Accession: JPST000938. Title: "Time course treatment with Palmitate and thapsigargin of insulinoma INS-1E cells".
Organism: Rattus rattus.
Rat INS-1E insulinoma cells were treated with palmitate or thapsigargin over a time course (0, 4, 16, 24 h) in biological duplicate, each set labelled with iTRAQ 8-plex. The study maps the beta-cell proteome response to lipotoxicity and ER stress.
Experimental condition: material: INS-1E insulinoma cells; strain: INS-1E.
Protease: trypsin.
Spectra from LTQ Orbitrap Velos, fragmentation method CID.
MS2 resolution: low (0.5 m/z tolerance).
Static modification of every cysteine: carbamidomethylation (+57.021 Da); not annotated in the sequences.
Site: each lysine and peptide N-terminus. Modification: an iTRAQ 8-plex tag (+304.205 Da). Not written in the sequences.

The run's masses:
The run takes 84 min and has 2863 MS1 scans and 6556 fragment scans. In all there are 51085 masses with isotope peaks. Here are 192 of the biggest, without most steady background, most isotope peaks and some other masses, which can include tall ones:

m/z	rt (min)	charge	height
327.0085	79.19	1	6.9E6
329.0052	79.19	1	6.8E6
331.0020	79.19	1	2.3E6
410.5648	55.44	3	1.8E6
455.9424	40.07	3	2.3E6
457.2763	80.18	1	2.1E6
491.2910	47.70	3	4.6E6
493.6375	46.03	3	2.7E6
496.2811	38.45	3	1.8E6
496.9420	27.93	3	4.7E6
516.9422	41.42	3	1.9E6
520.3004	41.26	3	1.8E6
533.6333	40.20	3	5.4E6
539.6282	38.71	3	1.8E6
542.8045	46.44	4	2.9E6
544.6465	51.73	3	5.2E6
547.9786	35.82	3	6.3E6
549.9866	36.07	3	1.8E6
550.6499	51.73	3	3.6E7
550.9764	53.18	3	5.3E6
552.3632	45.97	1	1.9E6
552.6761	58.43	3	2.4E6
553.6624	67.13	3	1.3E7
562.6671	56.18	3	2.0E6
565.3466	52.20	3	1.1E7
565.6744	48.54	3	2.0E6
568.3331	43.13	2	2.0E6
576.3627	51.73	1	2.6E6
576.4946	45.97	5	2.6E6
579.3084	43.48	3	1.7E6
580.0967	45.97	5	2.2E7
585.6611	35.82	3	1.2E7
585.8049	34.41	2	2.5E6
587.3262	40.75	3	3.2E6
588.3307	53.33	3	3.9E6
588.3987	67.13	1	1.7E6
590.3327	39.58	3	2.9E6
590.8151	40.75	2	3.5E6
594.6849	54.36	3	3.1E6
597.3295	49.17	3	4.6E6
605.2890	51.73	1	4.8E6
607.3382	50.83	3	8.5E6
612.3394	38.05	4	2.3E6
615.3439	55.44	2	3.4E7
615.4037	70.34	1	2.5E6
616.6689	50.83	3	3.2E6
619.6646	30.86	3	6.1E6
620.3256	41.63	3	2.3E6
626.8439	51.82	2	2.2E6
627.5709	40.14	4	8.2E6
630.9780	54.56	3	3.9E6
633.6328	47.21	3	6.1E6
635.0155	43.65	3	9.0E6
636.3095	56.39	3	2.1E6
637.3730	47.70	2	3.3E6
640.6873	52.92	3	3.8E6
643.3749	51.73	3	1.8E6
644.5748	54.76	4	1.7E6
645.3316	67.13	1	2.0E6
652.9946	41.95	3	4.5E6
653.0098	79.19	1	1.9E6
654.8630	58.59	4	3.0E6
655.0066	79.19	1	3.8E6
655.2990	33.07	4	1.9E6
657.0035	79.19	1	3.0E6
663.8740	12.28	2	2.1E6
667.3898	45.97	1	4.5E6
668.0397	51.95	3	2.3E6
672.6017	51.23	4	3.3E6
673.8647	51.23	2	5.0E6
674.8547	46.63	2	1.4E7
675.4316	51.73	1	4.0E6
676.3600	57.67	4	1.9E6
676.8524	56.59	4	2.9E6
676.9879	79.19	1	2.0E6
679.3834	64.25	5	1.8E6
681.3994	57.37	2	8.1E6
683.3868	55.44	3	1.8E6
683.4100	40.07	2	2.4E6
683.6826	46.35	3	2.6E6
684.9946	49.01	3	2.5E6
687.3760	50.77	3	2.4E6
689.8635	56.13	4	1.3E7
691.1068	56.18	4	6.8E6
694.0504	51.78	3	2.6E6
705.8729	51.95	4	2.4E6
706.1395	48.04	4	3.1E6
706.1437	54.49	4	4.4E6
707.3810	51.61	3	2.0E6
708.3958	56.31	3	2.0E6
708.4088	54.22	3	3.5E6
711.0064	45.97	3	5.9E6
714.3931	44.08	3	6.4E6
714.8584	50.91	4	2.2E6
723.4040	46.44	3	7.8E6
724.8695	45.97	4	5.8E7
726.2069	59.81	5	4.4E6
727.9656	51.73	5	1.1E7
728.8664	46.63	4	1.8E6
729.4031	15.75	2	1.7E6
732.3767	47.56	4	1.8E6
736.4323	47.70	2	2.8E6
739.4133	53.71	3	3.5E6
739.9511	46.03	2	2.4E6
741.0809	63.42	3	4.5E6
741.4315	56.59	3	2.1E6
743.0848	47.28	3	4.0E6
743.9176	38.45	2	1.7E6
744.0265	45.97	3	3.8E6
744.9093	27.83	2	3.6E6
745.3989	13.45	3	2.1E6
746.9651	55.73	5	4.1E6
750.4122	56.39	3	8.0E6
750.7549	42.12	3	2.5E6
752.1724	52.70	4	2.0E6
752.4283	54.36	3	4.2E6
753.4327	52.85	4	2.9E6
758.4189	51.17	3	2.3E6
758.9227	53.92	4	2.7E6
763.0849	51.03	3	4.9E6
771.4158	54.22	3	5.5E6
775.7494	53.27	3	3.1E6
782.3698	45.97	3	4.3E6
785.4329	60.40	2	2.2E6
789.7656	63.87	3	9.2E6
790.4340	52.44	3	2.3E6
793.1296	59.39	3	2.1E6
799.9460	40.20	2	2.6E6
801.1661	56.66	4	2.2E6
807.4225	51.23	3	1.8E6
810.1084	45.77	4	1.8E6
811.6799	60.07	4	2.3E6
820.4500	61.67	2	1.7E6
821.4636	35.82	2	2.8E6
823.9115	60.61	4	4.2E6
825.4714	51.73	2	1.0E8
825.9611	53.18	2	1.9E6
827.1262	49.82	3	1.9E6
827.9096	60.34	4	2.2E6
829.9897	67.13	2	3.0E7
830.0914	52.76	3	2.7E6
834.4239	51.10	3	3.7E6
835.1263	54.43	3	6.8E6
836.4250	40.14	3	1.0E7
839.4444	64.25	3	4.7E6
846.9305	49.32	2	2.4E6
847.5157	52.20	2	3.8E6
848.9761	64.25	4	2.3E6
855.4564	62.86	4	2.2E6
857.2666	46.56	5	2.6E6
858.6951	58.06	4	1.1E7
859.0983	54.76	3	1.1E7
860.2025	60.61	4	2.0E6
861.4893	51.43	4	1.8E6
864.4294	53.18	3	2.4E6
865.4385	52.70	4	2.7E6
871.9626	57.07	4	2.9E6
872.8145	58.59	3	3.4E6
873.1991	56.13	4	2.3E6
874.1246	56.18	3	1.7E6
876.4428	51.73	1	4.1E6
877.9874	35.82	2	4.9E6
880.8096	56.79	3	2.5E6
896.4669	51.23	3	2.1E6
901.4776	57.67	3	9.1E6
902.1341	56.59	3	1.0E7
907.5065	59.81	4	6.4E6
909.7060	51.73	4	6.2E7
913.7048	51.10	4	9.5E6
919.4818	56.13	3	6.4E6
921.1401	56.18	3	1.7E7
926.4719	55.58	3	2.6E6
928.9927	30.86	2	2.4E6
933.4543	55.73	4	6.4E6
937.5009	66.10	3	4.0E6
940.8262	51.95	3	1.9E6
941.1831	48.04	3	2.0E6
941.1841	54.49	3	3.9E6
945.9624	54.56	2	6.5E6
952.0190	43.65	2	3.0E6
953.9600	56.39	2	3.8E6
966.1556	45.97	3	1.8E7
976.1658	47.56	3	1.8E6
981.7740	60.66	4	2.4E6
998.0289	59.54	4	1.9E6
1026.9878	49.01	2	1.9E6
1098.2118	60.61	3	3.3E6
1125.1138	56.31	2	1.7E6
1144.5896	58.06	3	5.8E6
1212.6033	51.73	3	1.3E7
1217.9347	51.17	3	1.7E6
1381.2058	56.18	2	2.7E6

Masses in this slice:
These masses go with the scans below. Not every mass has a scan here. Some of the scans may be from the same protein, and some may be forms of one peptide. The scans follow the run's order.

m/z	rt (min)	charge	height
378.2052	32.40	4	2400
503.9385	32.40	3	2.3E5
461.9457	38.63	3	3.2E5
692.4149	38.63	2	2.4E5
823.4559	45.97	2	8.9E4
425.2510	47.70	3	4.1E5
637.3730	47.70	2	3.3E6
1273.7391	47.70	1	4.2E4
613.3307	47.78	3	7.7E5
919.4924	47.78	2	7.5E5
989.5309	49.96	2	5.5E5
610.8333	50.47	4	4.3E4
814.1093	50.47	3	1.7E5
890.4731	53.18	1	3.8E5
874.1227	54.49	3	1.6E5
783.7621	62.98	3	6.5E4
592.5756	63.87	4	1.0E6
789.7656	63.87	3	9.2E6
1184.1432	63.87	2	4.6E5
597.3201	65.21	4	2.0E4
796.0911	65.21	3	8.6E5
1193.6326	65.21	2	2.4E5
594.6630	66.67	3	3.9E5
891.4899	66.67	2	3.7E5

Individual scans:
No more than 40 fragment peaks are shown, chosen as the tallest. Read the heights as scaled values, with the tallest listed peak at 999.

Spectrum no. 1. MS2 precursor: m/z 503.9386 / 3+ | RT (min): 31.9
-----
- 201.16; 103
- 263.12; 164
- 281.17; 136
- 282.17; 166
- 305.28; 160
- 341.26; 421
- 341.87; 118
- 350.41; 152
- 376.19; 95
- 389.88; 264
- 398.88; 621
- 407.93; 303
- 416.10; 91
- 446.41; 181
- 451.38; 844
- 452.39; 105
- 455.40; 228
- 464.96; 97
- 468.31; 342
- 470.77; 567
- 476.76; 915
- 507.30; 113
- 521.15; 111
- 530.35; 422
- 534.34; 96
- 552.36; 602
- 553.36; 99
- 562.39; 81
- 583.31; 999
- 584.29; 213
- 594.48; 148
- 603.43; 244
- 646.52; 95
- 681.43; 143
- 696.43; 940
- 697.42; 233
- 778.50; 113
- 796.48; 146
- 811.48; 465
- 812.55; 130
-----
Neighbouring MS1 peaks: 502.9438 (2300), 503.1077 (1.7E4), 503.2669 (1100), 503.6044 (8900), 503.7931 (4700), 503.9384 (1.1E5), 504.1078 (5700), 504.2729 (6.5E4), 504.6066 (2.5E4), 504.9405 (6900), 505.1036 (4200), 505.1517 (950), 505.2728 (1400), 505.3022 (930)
Peak labels: [(451.38, "y1"), (552.36, "y2"), (350.41, "y3^2"), (407.93, "y4^2"), (468.31, "b1"), (583.31, "b2"), (696.43, "b3"), (811.48, "b4"), (530.35, "b6^2"), (534.34, "y2-H2O"), (681.43, "y3-H2O"), (796.48, "y4-H2O"), (455.40, "y5-H2O^2"), (470.77, "b5-H2O^2"), (452.39, "y1+i"), (553.36, "y2+i"), (584.29, "b2+i"), (697.42, "b3+i"), (812.55, "b4+i")]
Putative IDs:
* YDIDM[Oxidation]TK: 99%
From: NADH dehydrogenase [ubiquinone] iron-sulfur protein 8, mitochondrial (Ndufs8, A0A8I6AL00, Rattus norvegicus)

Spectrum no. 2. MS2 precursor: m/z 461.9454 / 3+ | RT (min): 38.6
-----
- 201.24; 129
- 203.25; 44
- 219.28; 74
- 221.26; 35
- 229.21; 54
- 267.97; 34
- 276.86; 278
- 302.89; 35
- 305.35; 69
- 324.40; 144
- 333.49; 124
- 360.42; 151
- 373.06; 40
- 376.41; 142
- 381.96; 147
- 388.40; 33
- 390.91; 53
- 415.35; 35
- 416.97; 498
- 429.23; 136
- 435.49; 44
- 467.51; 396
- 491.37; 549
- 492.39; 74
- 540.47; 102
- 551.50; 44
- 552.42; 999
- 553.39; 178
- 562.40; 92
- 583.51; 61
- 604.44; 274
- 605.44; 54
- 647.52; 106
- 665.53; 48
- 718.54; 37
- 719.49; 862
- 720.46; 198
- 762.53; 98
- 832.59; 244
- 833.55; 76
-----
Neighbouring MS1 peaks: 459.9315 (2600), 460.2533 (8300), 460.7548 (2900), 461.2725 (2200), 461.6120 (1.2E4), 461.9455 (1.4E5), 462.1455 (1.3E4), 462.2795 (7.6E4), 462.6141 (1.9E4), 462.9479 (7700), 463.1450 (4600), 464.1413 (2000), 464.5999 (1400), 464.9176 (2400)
Peak labels: [(552.42, "y2"), (276.86, "y2^2"), (665.53, "y3"), (333.49, "y3^2"), (390.91, "y4^2"), (376.41, "b1"), (491.37, "b2"), (604.44, "b3"), (719.49, "b4"), (360.42, "b4^2"), (832.59, "b5"), (416.97, "b5^2"), (467.51, "b6^2"), (647.52, "y3-H2O"), (762.53, "y4-H2O"), (381.96, "y4-H2O^2"), (492.39, "b2+i"), (553.39, "y2+i"), (605.44, "b3+i"), (720.46, "b4+i"), (833.55, "b5+i")]
Putative IDs:
* ADIDLTK: 85%
* ADLDITK: 10%
I/L variants: identical fragment masses.
From: Small ribosomal subunit protein uS13 (Rps18, P62271, Rattus norvegicus) (or a close relative)

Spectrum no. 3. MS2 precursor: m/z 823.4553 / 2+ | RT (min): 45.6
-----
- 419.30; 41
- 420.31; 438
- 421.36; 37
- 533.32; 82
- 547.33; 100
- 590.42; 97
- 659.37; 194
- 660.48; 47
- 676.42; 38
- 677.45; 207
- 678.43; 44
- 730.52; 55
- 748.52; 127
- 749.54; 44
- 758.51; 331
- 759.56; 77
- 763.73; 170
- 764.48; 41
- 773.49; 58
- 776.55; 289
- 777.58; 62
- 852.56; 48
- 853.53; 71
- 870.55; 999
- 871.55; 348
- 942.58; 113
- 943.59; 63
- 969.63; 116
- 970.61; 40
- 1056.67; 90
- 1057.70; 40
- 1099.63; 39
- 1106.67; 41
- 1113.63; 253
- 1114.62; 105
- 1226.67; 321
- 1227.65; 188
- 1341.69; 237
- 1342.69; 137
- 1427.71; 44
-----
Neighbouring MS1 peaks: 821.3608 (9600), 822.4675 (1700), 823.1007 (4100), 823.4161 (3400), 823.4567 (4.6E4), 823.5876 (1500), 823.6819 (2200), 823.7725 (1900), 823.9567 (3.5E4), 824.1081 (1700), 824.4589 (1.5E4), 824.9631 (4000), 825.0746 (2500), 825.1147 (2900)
Peak labels: [(547.33, "y5"), (676.42, "y6"), (773.49, "y7"), (870.55, "y8"), (969.63, "y9"), (1056.67, "y10"), (1113.63, "y11"), (1226.67, "y12"), (420.31, "b1"), (533.32, "b2"), (590.42, "b3"), (677.45, "b4"), (776.55, "b5"), (970.61, "b7"), (1099.63, "b8"), (852.56, "y8-H2O"), (853.53, "y8-NH3"), (758.51, "b5-H2O"), (748.52, "a5"), (942.58, "a7"), (659.37, "b4-H2O or y6-NH3"), (421.36, "b1+i"), (678.43, "b4+i"), (759.56, "b5-H2O+i"), (777.58, "b5+i"), (871.55, "y8+i"), (1057.70, "y10+i"), (1114.62, "y11+i"), (1227.65, "y12+i")]
Putative IDs:
* DLGSVPPELTASR: 99%
From: Dishevelled segment polarity protein 2 (Dvl2, D3ZB71, Rattus norvegicus)

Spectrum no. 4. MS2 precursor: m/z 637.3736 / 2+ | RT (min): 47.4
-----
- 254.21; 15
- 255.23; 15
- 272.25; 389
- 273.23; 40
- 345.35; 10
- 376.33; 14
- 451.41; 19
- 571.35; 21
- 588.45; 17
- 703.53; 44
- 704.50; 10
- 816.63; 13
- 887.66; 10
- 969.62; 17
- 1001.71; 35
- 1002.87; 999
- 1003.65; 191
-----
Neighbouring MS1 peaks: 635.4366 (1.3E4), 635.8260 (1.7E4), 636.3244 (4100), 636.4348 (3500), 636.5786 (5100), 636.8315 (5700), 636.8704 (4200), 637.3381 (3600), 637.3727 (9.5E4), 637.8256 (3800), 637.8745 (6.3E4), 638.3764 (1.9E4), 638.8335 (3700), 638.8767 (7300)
Peak labels: [(272.25, "y2"), (571.35, "y5"), (376.33, "b1"), (588.45, "b3"), (703.53, "b4"), (816.63, "b5"), (887.66, "b6"), (1002.87, "b7"), (254.21, "y2-H2O"), (704.50, "b4+i")]
Putative IDs:
* ALVDLADPR: 99%
From: Neuroendocrine convertase 1 (Pcsk1, P28840, Rattus norvegicus)

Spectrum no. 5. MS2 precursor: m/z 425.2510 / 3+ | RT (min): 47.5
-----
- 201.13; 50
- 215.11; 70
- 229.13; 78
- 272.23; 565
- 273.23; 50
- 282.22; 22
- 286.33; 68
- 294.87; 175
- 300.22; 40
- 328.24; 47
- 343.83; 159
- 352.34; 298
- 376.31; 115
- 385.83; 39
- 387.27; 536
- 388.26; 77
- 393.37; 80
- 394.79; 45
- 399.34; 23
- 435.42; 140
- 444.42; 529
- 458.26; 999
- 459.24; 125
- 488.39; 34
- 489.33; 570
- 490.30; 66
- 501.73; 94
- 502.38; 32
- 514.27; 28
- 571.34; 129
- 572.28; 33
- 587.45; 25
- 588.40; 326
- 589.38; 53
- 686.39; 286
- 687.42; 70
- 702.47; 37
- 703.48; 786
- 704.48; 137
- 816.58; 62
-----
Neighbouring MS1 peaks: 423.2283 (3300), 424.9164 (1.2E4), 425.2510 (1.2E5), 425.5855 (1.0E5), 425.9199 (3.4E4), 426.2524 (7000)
Same neutral mass as scan 4, at another charge and at about the same time. The peaks in common include that scan's b1, b3, b4, b5, y2 and y5.
Peak labels: [(272.23, "y2"), (387.27, "y3"), (458.26, "y4"), (571.34, "y5"), (286.33, "y5^2"), (686.39, "y6"), (343.83, "y6^2"), (393.37, "y7^2"), (376.31, "b1"), (489.33, "b2"), (588.40, "b3"), (294.87, "b3^2"), (703.48, "b4"), (352.34, "b4^2"), (816.58, "b5"), (444.42, "b6^2"), (501.73, "b7^2"), (435.42, "b6-H2O^2"), (388.26, "y3+i"), (459.24, "y4+i"), (490.30, "b2+i"), (572.28, "y5+i"), (589.38, "b3+i"), (687.42, "y6+i"), (704.48, "b4+i")]
Putative IDs:
* ALVDLADPR: 99%
From: Neuroendocrine convertase 1 (Pcsk1, P28840, Rattus norvegicus)

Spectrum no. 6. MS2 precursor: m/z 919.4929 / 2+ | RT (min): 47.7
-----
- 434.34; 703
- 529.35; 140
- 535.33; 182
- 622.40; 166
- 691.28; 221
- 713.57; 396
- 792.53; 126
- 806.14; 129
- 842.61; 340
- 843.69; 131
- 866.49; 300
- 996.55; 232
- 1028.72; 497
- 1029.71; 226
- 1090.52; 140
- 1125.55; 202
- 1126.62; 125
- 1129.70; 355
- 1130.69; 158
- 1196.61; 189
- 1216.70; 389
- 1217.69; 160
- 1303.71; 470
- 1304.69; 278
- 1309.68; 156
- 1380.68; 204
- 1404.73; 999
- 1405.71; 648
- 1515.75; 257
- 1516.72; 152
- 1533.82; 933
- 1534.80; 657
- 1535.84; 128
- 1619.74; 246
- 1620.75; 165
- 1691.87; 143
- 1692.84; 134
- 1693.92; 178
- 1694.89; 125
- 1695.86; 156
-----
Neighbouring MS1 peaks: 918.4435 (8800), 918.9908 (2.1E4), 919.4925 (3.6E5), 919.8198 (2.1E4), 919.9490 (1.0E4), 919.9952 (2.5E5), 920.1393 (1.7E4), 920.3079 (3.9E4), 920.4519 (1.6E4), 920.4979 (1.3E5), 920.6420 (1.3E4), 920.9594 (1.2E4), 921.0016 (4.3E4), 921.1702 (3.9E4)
Peak labels: [(529.35, "y5"), (713.57, "y7"), (842.61, "y8"), (1028.72, "y10"), (1129.70, "y11"), (1216.70, "y12"), (1303.71, "y13"), (1404.73, "y14"), (434.34, "b1"), (535.33, "b2"), (622.40, "b3"), (996.55, "b7"), (1125.55, "b8"), (1196.61, "b9"), (1309.68, "b10"), (1380.68, "b11"), (691.28, "b4-H2O"), (792.53, "b5-H2O"), (843.69, "y8+i"), (1029.71, "y10+i"), (1126.62, "b8+i"), (1130.69, "y11+i"), (1217.69, "y12+i"), (1304.69, "y13+i"), (1405.71, "y14+i")]
Putative IDs:
* ETSSTGEEALALAVR: 99%
From: Nucleolar protein 6 (Nol6, A0A0G2QC27, Rattus norvegicus)

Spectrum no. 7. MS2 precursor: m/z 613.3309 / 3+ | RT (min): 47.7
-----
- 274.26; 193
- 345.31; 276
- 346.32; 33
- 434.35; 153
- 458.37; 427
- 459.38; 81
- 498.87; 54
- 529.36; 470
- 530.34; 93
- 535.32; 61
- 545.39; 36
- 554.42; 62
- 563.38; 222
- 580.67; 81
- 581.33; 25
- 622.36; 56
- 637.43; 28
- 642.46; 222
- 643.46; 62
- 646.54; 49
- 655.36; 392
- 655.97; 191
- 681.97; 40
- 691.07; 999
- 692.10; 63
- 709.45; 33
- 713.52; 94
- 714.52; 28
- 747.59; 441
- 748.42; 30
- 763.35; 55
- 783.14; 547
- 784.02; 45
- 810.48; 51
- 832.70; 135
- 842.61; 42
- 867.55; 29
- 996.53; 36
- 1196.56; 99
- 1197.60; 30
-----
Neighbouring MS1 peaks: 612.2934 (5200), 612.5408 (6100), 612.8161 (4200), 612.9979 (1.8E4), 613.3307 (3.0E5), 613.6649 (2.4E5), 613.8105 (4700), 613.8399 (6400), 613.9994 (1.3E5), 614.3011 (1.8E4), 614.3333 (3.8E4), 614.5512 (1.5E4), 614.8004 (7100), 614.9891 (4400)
Same neutral mass as scan 6, at another charge and at about the same time. Recurring here: that scan's b1, b2, b3, b7, b9, y5, y7 and y8.
Peak labels: [(274.26, "y2"), (345.31, "y3"), (458.37, "y4"), (529.36, "y5"), (642.46, "y6"), (713.52, "y7"), (842.61, "y8"), (434.35, "b1"), (535.32, "b2"), (622.36, "b3"), (709.45, "b4"), (810.48, "b5"), (867.55, "b6"), (996.53, "b7"), (498.87, "b7^2"), (563.38, "b8^2"), (1196.56, "b9"), (655.36, "b10^2"), (691.07, "b11^2"), (747.59, "b12^2"), (783.14, "b13^2"), (832.70, "b14^2"), (554.42, "b8-H2O^2"), (646.54, "b10-H2O^2"), (681.97, "b11-H2O^2"), (459.38, "y4+i"), (530.34, "y5+i"), (714.52, "y7+i"), (1197.60, "b9+i")]
Putative IDs:
* ETSSTGEEALALAVR: 99%
From: Nucleolar protein 6 (Nol6, A0A0G2QC27, Rattus norvegicus)

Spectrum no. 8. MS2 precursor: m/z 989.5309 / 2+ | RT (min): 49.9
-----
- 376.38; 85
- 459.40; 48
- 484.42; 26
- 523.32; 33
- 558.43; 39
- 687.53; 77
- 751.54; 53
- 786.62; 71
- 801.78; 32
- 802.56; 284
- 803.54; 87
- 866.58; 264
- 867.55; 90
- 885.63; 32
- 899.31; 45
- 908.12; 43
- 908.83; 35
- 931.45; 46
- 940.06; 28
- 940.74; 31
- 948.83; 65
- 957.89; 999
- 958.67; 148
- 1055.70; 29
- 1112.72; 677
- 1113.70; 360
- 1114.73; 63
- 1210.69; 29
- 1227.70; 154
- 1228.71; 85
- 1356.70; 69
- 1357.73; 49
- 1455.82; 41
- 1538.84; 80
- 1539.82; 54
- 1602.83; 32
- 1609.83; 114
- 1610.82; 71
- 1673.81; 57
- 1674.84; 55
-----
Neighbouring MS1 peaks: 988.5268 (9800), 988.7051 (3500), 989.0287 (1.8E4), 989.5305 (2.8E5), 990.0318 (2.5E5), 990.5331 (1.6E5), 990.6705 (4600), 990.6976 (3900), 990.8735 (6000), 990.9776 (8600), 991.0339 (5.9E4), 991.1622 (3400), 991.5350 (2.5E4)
Peak labels: none made
Putative IDs: unassigned

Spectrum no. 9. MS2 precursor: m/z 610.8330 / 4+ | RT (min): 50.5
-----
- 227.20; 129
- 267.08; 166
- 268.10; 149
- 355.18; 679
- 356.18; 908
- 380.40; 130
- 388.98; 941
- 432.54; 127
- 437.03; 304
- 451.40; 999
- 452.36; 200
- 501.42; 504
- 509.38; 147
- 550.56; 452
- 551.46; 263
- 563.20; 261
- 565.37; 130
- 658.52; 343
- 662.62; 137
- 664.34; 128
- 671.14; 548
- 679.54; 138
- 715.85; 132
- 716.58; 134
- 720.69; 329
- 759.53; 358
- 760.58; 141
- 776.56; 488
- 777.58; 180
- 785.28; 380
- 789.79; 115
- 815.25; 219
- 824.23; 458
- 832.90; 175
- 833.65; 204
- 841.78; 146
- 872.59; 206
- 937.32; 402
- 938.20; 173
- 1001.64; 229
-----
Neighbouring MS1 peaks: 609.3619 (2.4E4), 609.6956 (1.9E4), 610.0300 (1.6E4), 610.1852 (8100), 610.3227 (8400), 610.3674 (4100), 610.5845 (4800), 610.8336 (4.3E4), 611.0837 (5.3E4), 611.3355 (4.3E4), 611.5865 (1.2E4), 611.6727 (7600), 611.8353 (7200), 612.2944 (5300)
Peak labels: [(451.40, "y1"), (550.56, "y2"), (679.54, "y3"), (776.56, "y4"), (388.98, "y4^2"), (432.54, "y5^2"), (671.14, "y9^2"), (720.69, "y10^2"), (785.28, "y11^2"), (841.78, "y12^2"), (759.53, "b5"), (872.59, "b6"), (437.03, "b6^2"), (1001.64, "b7"), (658.52, "b10^2"), (715.85, "b11^2"), (789.79, "b12^2"), (824.23, "b13-H2O^2"), (937.32, "b15-H2O^2"), (452.36, "y1+i"), (760.58, "b5+i"), (777.58, "y4+i")]
Putative IDs:
* NSGPVLEVNTDFSPEVK: 99%
From: Serine/arginine repetitive matrix 2 (Srrm2, A0A8I6A2Y2, Rattus norvegicus)

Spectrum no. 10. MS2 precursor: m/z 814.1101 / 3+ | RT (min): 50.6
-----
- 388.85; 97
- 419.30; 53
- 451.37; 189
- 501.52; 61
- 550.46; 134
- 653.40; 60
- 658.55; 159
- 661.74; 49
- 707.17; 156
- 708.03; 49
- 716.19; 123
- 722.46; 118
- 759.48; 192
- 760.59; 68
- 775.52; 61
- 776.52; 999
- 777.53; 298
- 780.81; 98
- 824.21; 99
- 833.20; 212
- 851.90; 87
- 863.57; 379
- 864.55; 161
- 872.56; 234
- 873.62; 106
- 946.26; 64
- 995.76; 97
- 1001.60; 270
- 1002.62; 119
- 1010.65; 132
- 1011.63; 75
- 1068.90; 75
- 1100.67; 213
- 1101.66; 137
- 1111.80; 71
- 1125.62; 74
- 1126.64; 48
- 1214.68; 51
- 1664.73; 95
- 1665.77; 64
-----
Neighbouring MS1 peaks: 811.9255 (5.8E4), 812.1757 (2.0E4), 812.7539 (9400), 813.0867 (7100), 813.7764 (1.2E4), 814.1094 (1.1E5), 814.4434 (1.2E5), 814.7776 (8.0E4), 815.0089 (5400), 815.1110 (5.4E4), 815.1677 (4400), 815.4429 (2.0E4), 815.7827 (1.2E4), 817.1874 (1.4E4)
The same neutral mass as scan 9, at another charge and at about the same time. Recurring here: that scan's b6, b7, b10^2, b11^2, y1, y2, y4 and y4^2.
Peak labels: [(451.37, "y1"), (550.46, "y2"), (776.52, "y4"), (388.85, "y4^2"), (863.57, "y5"), (1010.65, "y6"), (1125.62, "y7"), (419.30, "b1"), (759.48, "b5"), (872.56, "b6"), (1001.60, "b7"), (501.52, "b7^2"), (1100.67, "b8"), (1214.68, "b9"), (658.55, "b10^2"), (716.19, "b11^2"), (833.20, "b13^2"), (946.26, "b15^2"), (995.76, "b16^2"), (707.17, "b11-H2O^2"), (824.21, "b13-H2O^2"), (760.59, "b5+i"), (777.53, "y4+i"), (864.55, "y5+i"), (873.62, "b6+i"), (1002.62, "b7+i"), (1101.66, "b8+i"), (1126.64, "y7+i")]
Putative IDs:
* NSGPVLEVNTDFSPEVK: 99%
From: Serine/arginine repetitive matrix 2 (Srrm2, A0A8I6A2Y2, Rattus norvegicus)

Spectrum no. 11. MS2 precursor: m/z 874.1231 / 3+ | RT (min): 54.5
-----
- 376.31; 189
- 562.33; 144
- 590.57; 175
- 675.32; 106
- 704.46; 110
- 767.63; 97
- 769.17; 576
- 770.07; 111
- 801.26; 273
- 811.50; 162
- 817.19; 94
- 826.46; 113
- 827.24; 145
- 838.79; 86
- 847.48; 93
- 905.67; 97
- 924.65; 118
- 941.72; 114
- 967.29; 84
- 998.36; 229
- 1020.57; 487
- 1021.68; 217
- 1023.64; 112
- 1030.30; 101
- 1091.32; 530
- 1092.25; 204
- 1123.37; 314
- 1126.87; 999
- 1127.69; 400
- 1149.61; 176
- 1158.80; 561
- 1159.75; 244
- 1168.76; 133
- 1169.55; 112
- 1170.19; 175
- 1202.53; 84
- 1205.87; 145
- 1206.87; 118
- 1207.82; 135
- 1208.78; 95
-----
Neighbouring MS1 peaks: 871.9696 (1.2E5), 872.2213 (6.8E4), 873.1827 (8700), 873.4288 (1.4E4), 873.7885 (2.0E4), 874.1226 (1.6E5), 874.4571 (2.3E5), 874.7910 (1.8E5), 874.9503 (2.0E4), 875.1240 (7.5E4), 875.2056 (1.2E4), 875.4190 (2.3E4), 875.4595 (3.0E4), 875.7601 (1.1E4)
Peak labels: [(801.26, "y13^2"), (1030.30, "y17^2"), (1123.37, "y19^2"), (376.31, "b1"), (562.33, "b3"), (675.32, "b4"), (905.67, "b6"), (1020.57, "b7"), (1149.61, "b8"), (767.63, "b11^2"), (817.19, "b12^2"), (1021.68, "b7+i")]
Putative IDs:
* AGELTEDEVERVITIM[Oxidation]QNPR: 90%
From: Small ribosomal subunit protein uS13 (Rps18, P62271, Rattus norvegicus)

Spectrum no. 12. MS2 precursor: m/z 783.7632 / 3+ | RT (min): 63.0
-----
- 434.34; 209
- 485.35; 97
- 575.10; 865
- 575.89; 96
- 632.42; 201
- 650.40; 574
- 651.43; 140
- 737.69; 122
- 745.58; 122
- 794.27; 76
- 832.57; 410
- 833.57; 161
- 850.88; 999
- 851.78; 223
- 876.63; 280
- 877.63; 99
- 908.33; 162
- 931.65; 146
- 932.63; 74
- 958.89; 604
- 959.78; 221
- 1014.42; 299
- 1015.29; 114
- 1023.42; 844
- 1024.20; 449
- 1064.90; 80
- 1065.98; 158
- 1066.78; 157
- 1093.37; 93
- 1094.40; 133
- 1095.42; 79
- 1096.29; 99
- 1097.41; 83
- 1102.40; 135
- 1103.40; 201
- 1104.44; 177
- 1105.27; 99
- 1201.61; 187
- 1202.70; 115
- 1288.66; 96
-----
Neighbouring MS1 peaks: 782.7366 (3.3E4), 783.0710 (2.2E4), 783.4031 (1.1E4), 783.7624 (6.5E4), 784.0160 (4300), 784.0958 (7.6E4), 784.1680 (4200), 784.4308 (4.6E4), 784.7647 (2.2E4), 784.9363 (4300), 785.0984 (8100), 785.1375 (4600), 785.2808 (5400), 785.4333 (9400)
Peak labels: [(575.10, "y10^2"), (737.69, "y13^2"), (794.27, "y14^2"), (908.33, "y16^2"), (958.89, "y17^2"), (434.34, "b1"), (650.40, "b3"), (876.63, "b5"), (1201.61, "b8"), (1288.66, "b9"), (485.35, "y4-NH3"), (832.57, "y7-NH3"), (931.65, "y8-NH3"), (632.42, "b3-H2O or y5-NH3"), (745.58, "b4-H2O or y6-NH3"), (850.88, "y15^2 or b13^2"), (651.43, "b3+i"), (833.57, "y7-NH3+i"), (877.63, "b5+i"), (932.63, "y8-NH3+i"), (1202.70, "b8+i")]
Putative IDs:
* ETDLLLDD[Dehydrated]SLVSLFGNRR: 20%
* ETDLLLD[Dehydrated]DSLVSLFGNRR: 20%
These differ only in where the modification sits.
From: Peroxiredoxin-5, mitochondrial (Prdx5, Q9R063, Rattus norvegicus), if the peptide is right

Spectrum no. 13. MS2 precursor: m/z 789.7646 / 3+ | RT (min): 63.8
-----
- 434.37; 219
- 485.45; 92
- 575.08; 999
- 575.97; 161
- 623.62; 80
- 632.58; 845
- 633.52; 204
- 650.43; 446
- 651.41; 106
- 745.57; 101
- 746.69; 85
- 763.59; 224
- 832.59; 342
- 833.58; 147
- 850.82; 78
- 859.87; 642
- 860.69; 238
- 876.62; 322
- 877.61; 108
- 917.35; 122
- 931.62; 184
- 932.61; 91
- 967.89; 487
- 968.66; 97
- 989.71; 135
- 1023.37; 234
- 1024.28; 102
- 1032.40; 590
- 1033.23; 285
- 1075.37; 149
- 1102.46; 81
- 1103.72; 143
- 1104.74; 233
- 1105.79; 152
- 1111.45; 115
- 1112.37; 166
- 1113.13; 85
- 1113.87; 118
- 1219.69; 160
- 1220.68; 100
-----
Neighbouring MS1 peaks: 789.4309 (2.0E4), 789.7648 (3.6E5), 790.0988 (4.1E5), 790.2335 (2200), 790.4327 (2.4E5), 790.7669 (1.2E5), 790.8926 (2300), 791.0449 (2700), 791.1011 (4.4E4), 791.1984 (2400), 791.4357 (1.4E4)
Peak labels: [(575.08, "y10^2"), (632.58, "y11^2"), (859.87, "y15^2"), (917.35, "y16^2"), (967.89, "y17^2"), (434.37, "b1"), (650.43, "b3"), (763.59, "b4"), (876.62, "b5"), (989.71, "b6"), (1104.74, "b7"), (1219.69, "b8"), (485.45, "y4-NH3"), (832.59, "y7-NH3"), (931.62, "y8-NH3"), (623.62, "y11-H2O^2"), (850.82, "y15-H2O^2"), (745.57, "y6-NH3 or b4-H2O"), (651.41, "b3+i"), (833.58, "y7-NH3+i"), (877.61, "b5+i"), (932.61, "y8-NH3+i"), (1105.79, "b7+i"), (1220.68, "b8+i")]
Putative IDs:
* ETDLLLDDSLVSLFGNRR: 90%
From: Peroxiredoxin-5, mitochondrial (Prdx5, Q9R063, Rattus norvegicus)

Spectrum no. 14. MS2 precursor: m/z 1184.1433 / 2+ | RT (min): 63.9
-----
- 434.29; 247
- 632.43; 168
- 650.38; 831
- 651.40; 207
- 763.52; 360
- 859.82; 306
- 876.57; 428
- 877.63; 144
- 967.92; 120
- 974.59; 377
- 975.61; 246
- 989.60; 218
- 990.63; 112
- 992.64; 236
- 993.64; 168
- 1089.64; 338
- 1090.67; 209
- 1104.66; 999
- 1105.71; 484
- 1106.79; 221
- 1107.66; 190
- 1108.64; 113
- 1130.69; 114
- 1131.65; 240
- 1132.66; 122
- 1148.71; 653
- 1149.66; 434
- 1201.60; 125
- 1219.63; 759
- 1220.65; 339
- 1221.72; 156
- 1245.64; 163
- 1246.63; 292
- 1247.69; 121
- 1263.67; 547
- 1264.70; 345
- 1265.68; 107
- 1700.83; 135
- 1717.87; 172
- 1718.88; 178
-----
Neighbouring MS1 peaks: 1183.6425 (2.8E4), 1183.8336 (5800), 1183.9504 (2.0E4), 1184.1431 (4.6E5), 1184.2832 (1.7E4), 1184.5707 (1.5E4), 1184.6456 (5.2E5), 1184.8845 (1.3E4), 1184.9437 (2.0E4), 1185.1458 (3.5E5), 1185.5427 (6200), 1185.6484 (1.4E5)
Same neutral mass as scan 13, at another charge and at about the same time. Recurring here: that scan's b1, b3, b4, b5, b6, b7, b8 and y15^2.
Peak labels: [(1148.71, "y10"), (1263.67, "y11"), (1717.87, "y15"), (859.82, "y15^2"), (434.29, "b1"), (650.38, "b3"), (763.52, "b4"), (876.57, "b5"), (989.60, "b6"), (1104.66, "b7"), (1219.63, "b8"), (1130.69, "y10-H2O"), (1131.65, "y10-NH3"), (1245.64, "y11-H2O"), (1246.63, "y11-NH3"), (1201.60, "b8-H2O"), (651.40, "b3+i"), (877.63, "b5+i"), (990.63, "b6+i"), (1105.71, "b7+i"), (1132.66, "y10-NH3+i"), (1149.66, "y10+i"), (1220.65, "b8+i"), (1247.69, "y11-NH3+i"), (1264.70, "y11+i")]
Putative IDs:
* ETDLLLDDSLVSLFGNRR: 90%
From: Peroxiredoxin-5, mitochondrial (Prdx5, Q9R063, Rattus norvegicus)

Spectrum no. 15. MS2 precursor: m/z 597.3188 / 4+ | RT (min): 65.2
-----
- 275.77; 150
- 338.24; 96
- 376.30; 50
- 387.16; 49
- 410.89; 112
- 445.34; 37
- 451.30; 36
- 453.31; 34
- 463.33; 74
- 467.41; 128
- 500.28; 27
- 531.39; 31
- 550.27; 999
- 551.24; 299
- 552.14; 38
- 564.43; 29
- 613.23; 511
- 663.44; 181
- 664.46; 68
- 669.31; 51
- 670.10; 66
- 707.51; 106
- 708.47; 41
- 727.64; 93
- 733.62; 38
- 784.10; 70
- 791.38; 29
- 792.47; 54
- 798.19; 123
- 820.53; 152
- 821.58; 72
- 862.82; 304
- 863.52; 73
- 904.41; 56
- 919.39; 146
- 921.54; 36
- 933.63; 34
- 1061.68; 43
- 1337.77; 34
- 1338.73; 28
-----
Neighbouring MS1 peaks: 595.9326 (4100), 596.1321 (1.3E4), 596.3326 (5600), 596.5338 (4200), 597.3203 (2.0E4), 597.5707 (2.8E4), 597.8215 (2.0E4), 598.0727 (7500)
Peak labels: [(338.24, "y2"), (453.31, "y3"), (550.27, "y4"), (275.77, "y4^2"), (663.44, "y5"), (792.47, "y6"), (921.54, "y7"), (727.64, "y11^2"), (784.10, "y12^2"), (376.30, "b1"), (463.33, "b2"), (707.51, "b4"), (820.53, "b5"), (410.89, "b5^2"), (933.63, "b6"), (467.41, "b6^2"), (1061.68, "b7"), (531.39, "b7^2"), (613.23, "b8^2"), (1337.77, "b9"), (733.62, "b10^2"), (798.19, "b11^2"), (862.82, "b12^2"), (919.39, "b13^2"), (904.41, "y7-NH3"), (445.34, "b2-H2O"), (551.24, "y4+i"), (664.46, "y5+i"), (708.47, "b4+i"), (821.58, "b5+i"), (1338.73, "b9+i")]
Putative IDs:
* ASPFLLQYIQEEIPDYR: 99%
From: Phosphoribosyl pyrophosphate synthase-associated protein 2 (Prpsap2, O08618, Rattus norvegicus)

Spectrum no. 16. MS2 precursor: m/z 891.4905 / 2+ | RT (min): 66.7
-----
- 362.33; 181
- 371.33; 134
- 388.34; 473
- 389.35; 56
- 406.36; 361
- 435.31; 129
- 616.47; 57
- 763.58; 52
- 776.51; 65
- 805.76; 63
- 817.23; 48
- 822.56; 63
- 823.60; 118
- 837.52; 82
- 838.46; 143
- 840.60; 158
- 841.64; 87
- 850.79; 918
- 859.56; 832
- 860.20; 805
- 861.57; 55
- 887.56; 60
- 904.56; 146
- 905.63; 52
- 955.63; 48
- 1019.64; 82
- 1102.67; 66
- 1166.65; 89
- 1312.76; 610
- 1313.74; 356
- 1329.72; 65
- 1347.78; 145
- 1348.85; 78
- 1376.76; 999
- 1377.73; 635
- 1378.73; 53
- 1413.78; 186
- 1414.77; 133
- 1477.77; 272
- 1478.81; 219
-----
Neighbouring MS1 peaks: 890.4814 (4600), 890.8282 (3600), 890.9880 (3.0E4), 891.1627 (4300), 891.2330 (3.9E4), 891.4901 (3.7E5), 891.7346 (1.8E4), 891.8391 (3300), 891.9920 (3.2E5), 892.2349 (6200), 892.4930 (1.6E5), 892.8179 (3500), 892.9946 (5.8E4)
Peak labels: [(435.31, "y3"), (776.51, "y6"), (904.56, "y7"), (1019.64, "y8"), (1166.65, "y9"), (1376.76, "y11"), (406.36, "b1"), (616.47, "b3"), (763.58, "b4"), (1347.78, "b9"), (887.56, "y7-NH3"), (861.57, "b5-NH3"), (1102.67, "b7-NH3"), (1329.72, "b9-H2O"), (1477.77, "b10-NH3"), (905.63, "y7+i"), (1348.85, "b9+i"), (1377.73, "y11+i"), (1478.81, "b10-NH3+i")]
Putative IDs:
* TPLFDQIIDM[Oxidation]LR: 99%
From: Delta-1-pyrroline-5-carboxylate synthase (Aldh18a1, A0A8I6AAN3, Rattus norvegicus)

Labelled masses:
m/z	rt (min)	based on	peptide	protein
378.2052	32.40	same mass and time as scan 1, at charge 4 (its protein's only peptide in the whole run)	YDIDM[Oxidation]TK	Ndufs8 (rests on one peptide)
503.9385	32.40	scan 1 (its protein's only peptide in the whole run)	YDIDM[Oxidation]TK	Ndufs8 (rests on one peptide)
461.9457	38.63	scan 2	ADIDLTK	Rps18 (or a close relative)
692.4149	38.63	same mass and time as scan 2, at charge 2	ADIDLTK	Rps18 (or a close relative)
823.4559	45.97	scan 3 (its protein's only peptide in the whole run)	DLGSVPPELTASR	Dvl2 (rests on one peptide)
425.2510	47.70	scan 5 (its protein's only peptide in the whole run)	ALVDLADPR	Pcsk1 (rests on one peptide)
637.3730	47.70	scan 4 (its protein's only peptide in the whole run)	ALVDLADPR	Pcsk1 (rests on one peptide)
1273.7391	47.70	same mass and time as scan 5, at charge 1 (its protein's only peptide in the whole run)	ALVDLADPR	Pcsk1 (rests on one peptide)
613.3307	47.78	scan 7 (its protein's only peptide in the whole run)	ETSSTGEEALALAVR	Nol6 (rests on one peptide)
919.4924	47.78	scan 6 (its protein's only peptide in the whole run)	ETSSTGEEALALAVR	Nol6 (rests on one peptide)
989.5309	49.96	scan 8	unknown	-
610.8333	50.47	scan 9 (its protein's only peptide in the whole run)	NSGPVLEVNTDFSPEVK	Srrm2 (rests on one peptide)
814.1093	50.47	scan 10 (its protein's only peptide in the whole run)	NSGPVLEVNTDFSPEVK	Srrm2 (rests on one peptide)
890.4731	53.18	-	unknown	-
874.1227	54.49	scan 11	AGELTEDEVERVITIM[Oxidation]QNPR	Rps18
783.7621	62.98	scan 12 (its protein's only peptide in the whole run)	ETDLLLDD[Dehydrated]SLVSLFGNRR (only a guess)	Prdx5, if the peptide is right (rests on one peptide)
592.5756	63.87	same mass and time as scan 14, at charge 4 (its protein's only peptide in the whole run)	ETDLLLDDSLVSLFGNRR	Prdx5 (rests on one peptide)
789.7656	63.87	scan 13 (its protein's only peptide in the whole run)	ETDLLLDDSLVSLFGNRR	Prdx5 (rests on one peptide)
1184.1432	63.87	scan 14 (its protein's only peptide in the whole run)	ETDLLLDDSLVSLFGNRR	Prdx5 (rests on one peptide)
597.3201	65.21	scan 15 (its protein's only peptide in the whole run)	ASPFLLQYIQEEIPDYR	Prpsap2 (rests on one peptide)
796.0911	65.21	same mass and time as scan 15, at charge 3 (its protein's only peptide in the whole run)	ASPFLLQYIQEEIPDYR	Prpsap2 (rests on one peptide)
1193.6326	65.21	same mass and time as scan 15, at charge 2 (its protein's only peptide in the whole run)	ASPFLLQYIQEEIPDYR	Prpsap2 (rests on one peptide)
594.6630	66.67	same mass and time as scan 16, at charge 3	TPLFDQIIDM[Oxidation]LR	Aldh18a1
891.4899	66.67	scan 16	TPLFDQIIDM[Oxidation]LR	Aldh18a1

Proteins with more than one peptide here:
- Scans 2 and 11: 2 peptides of Small ribosomal subunit protein uS13 (Rps18, P62271, Rattus norvegicus). These scans cover residues 48-54 and 56-75 of its 152 residues. 1 of the peptides could also come from a close relative.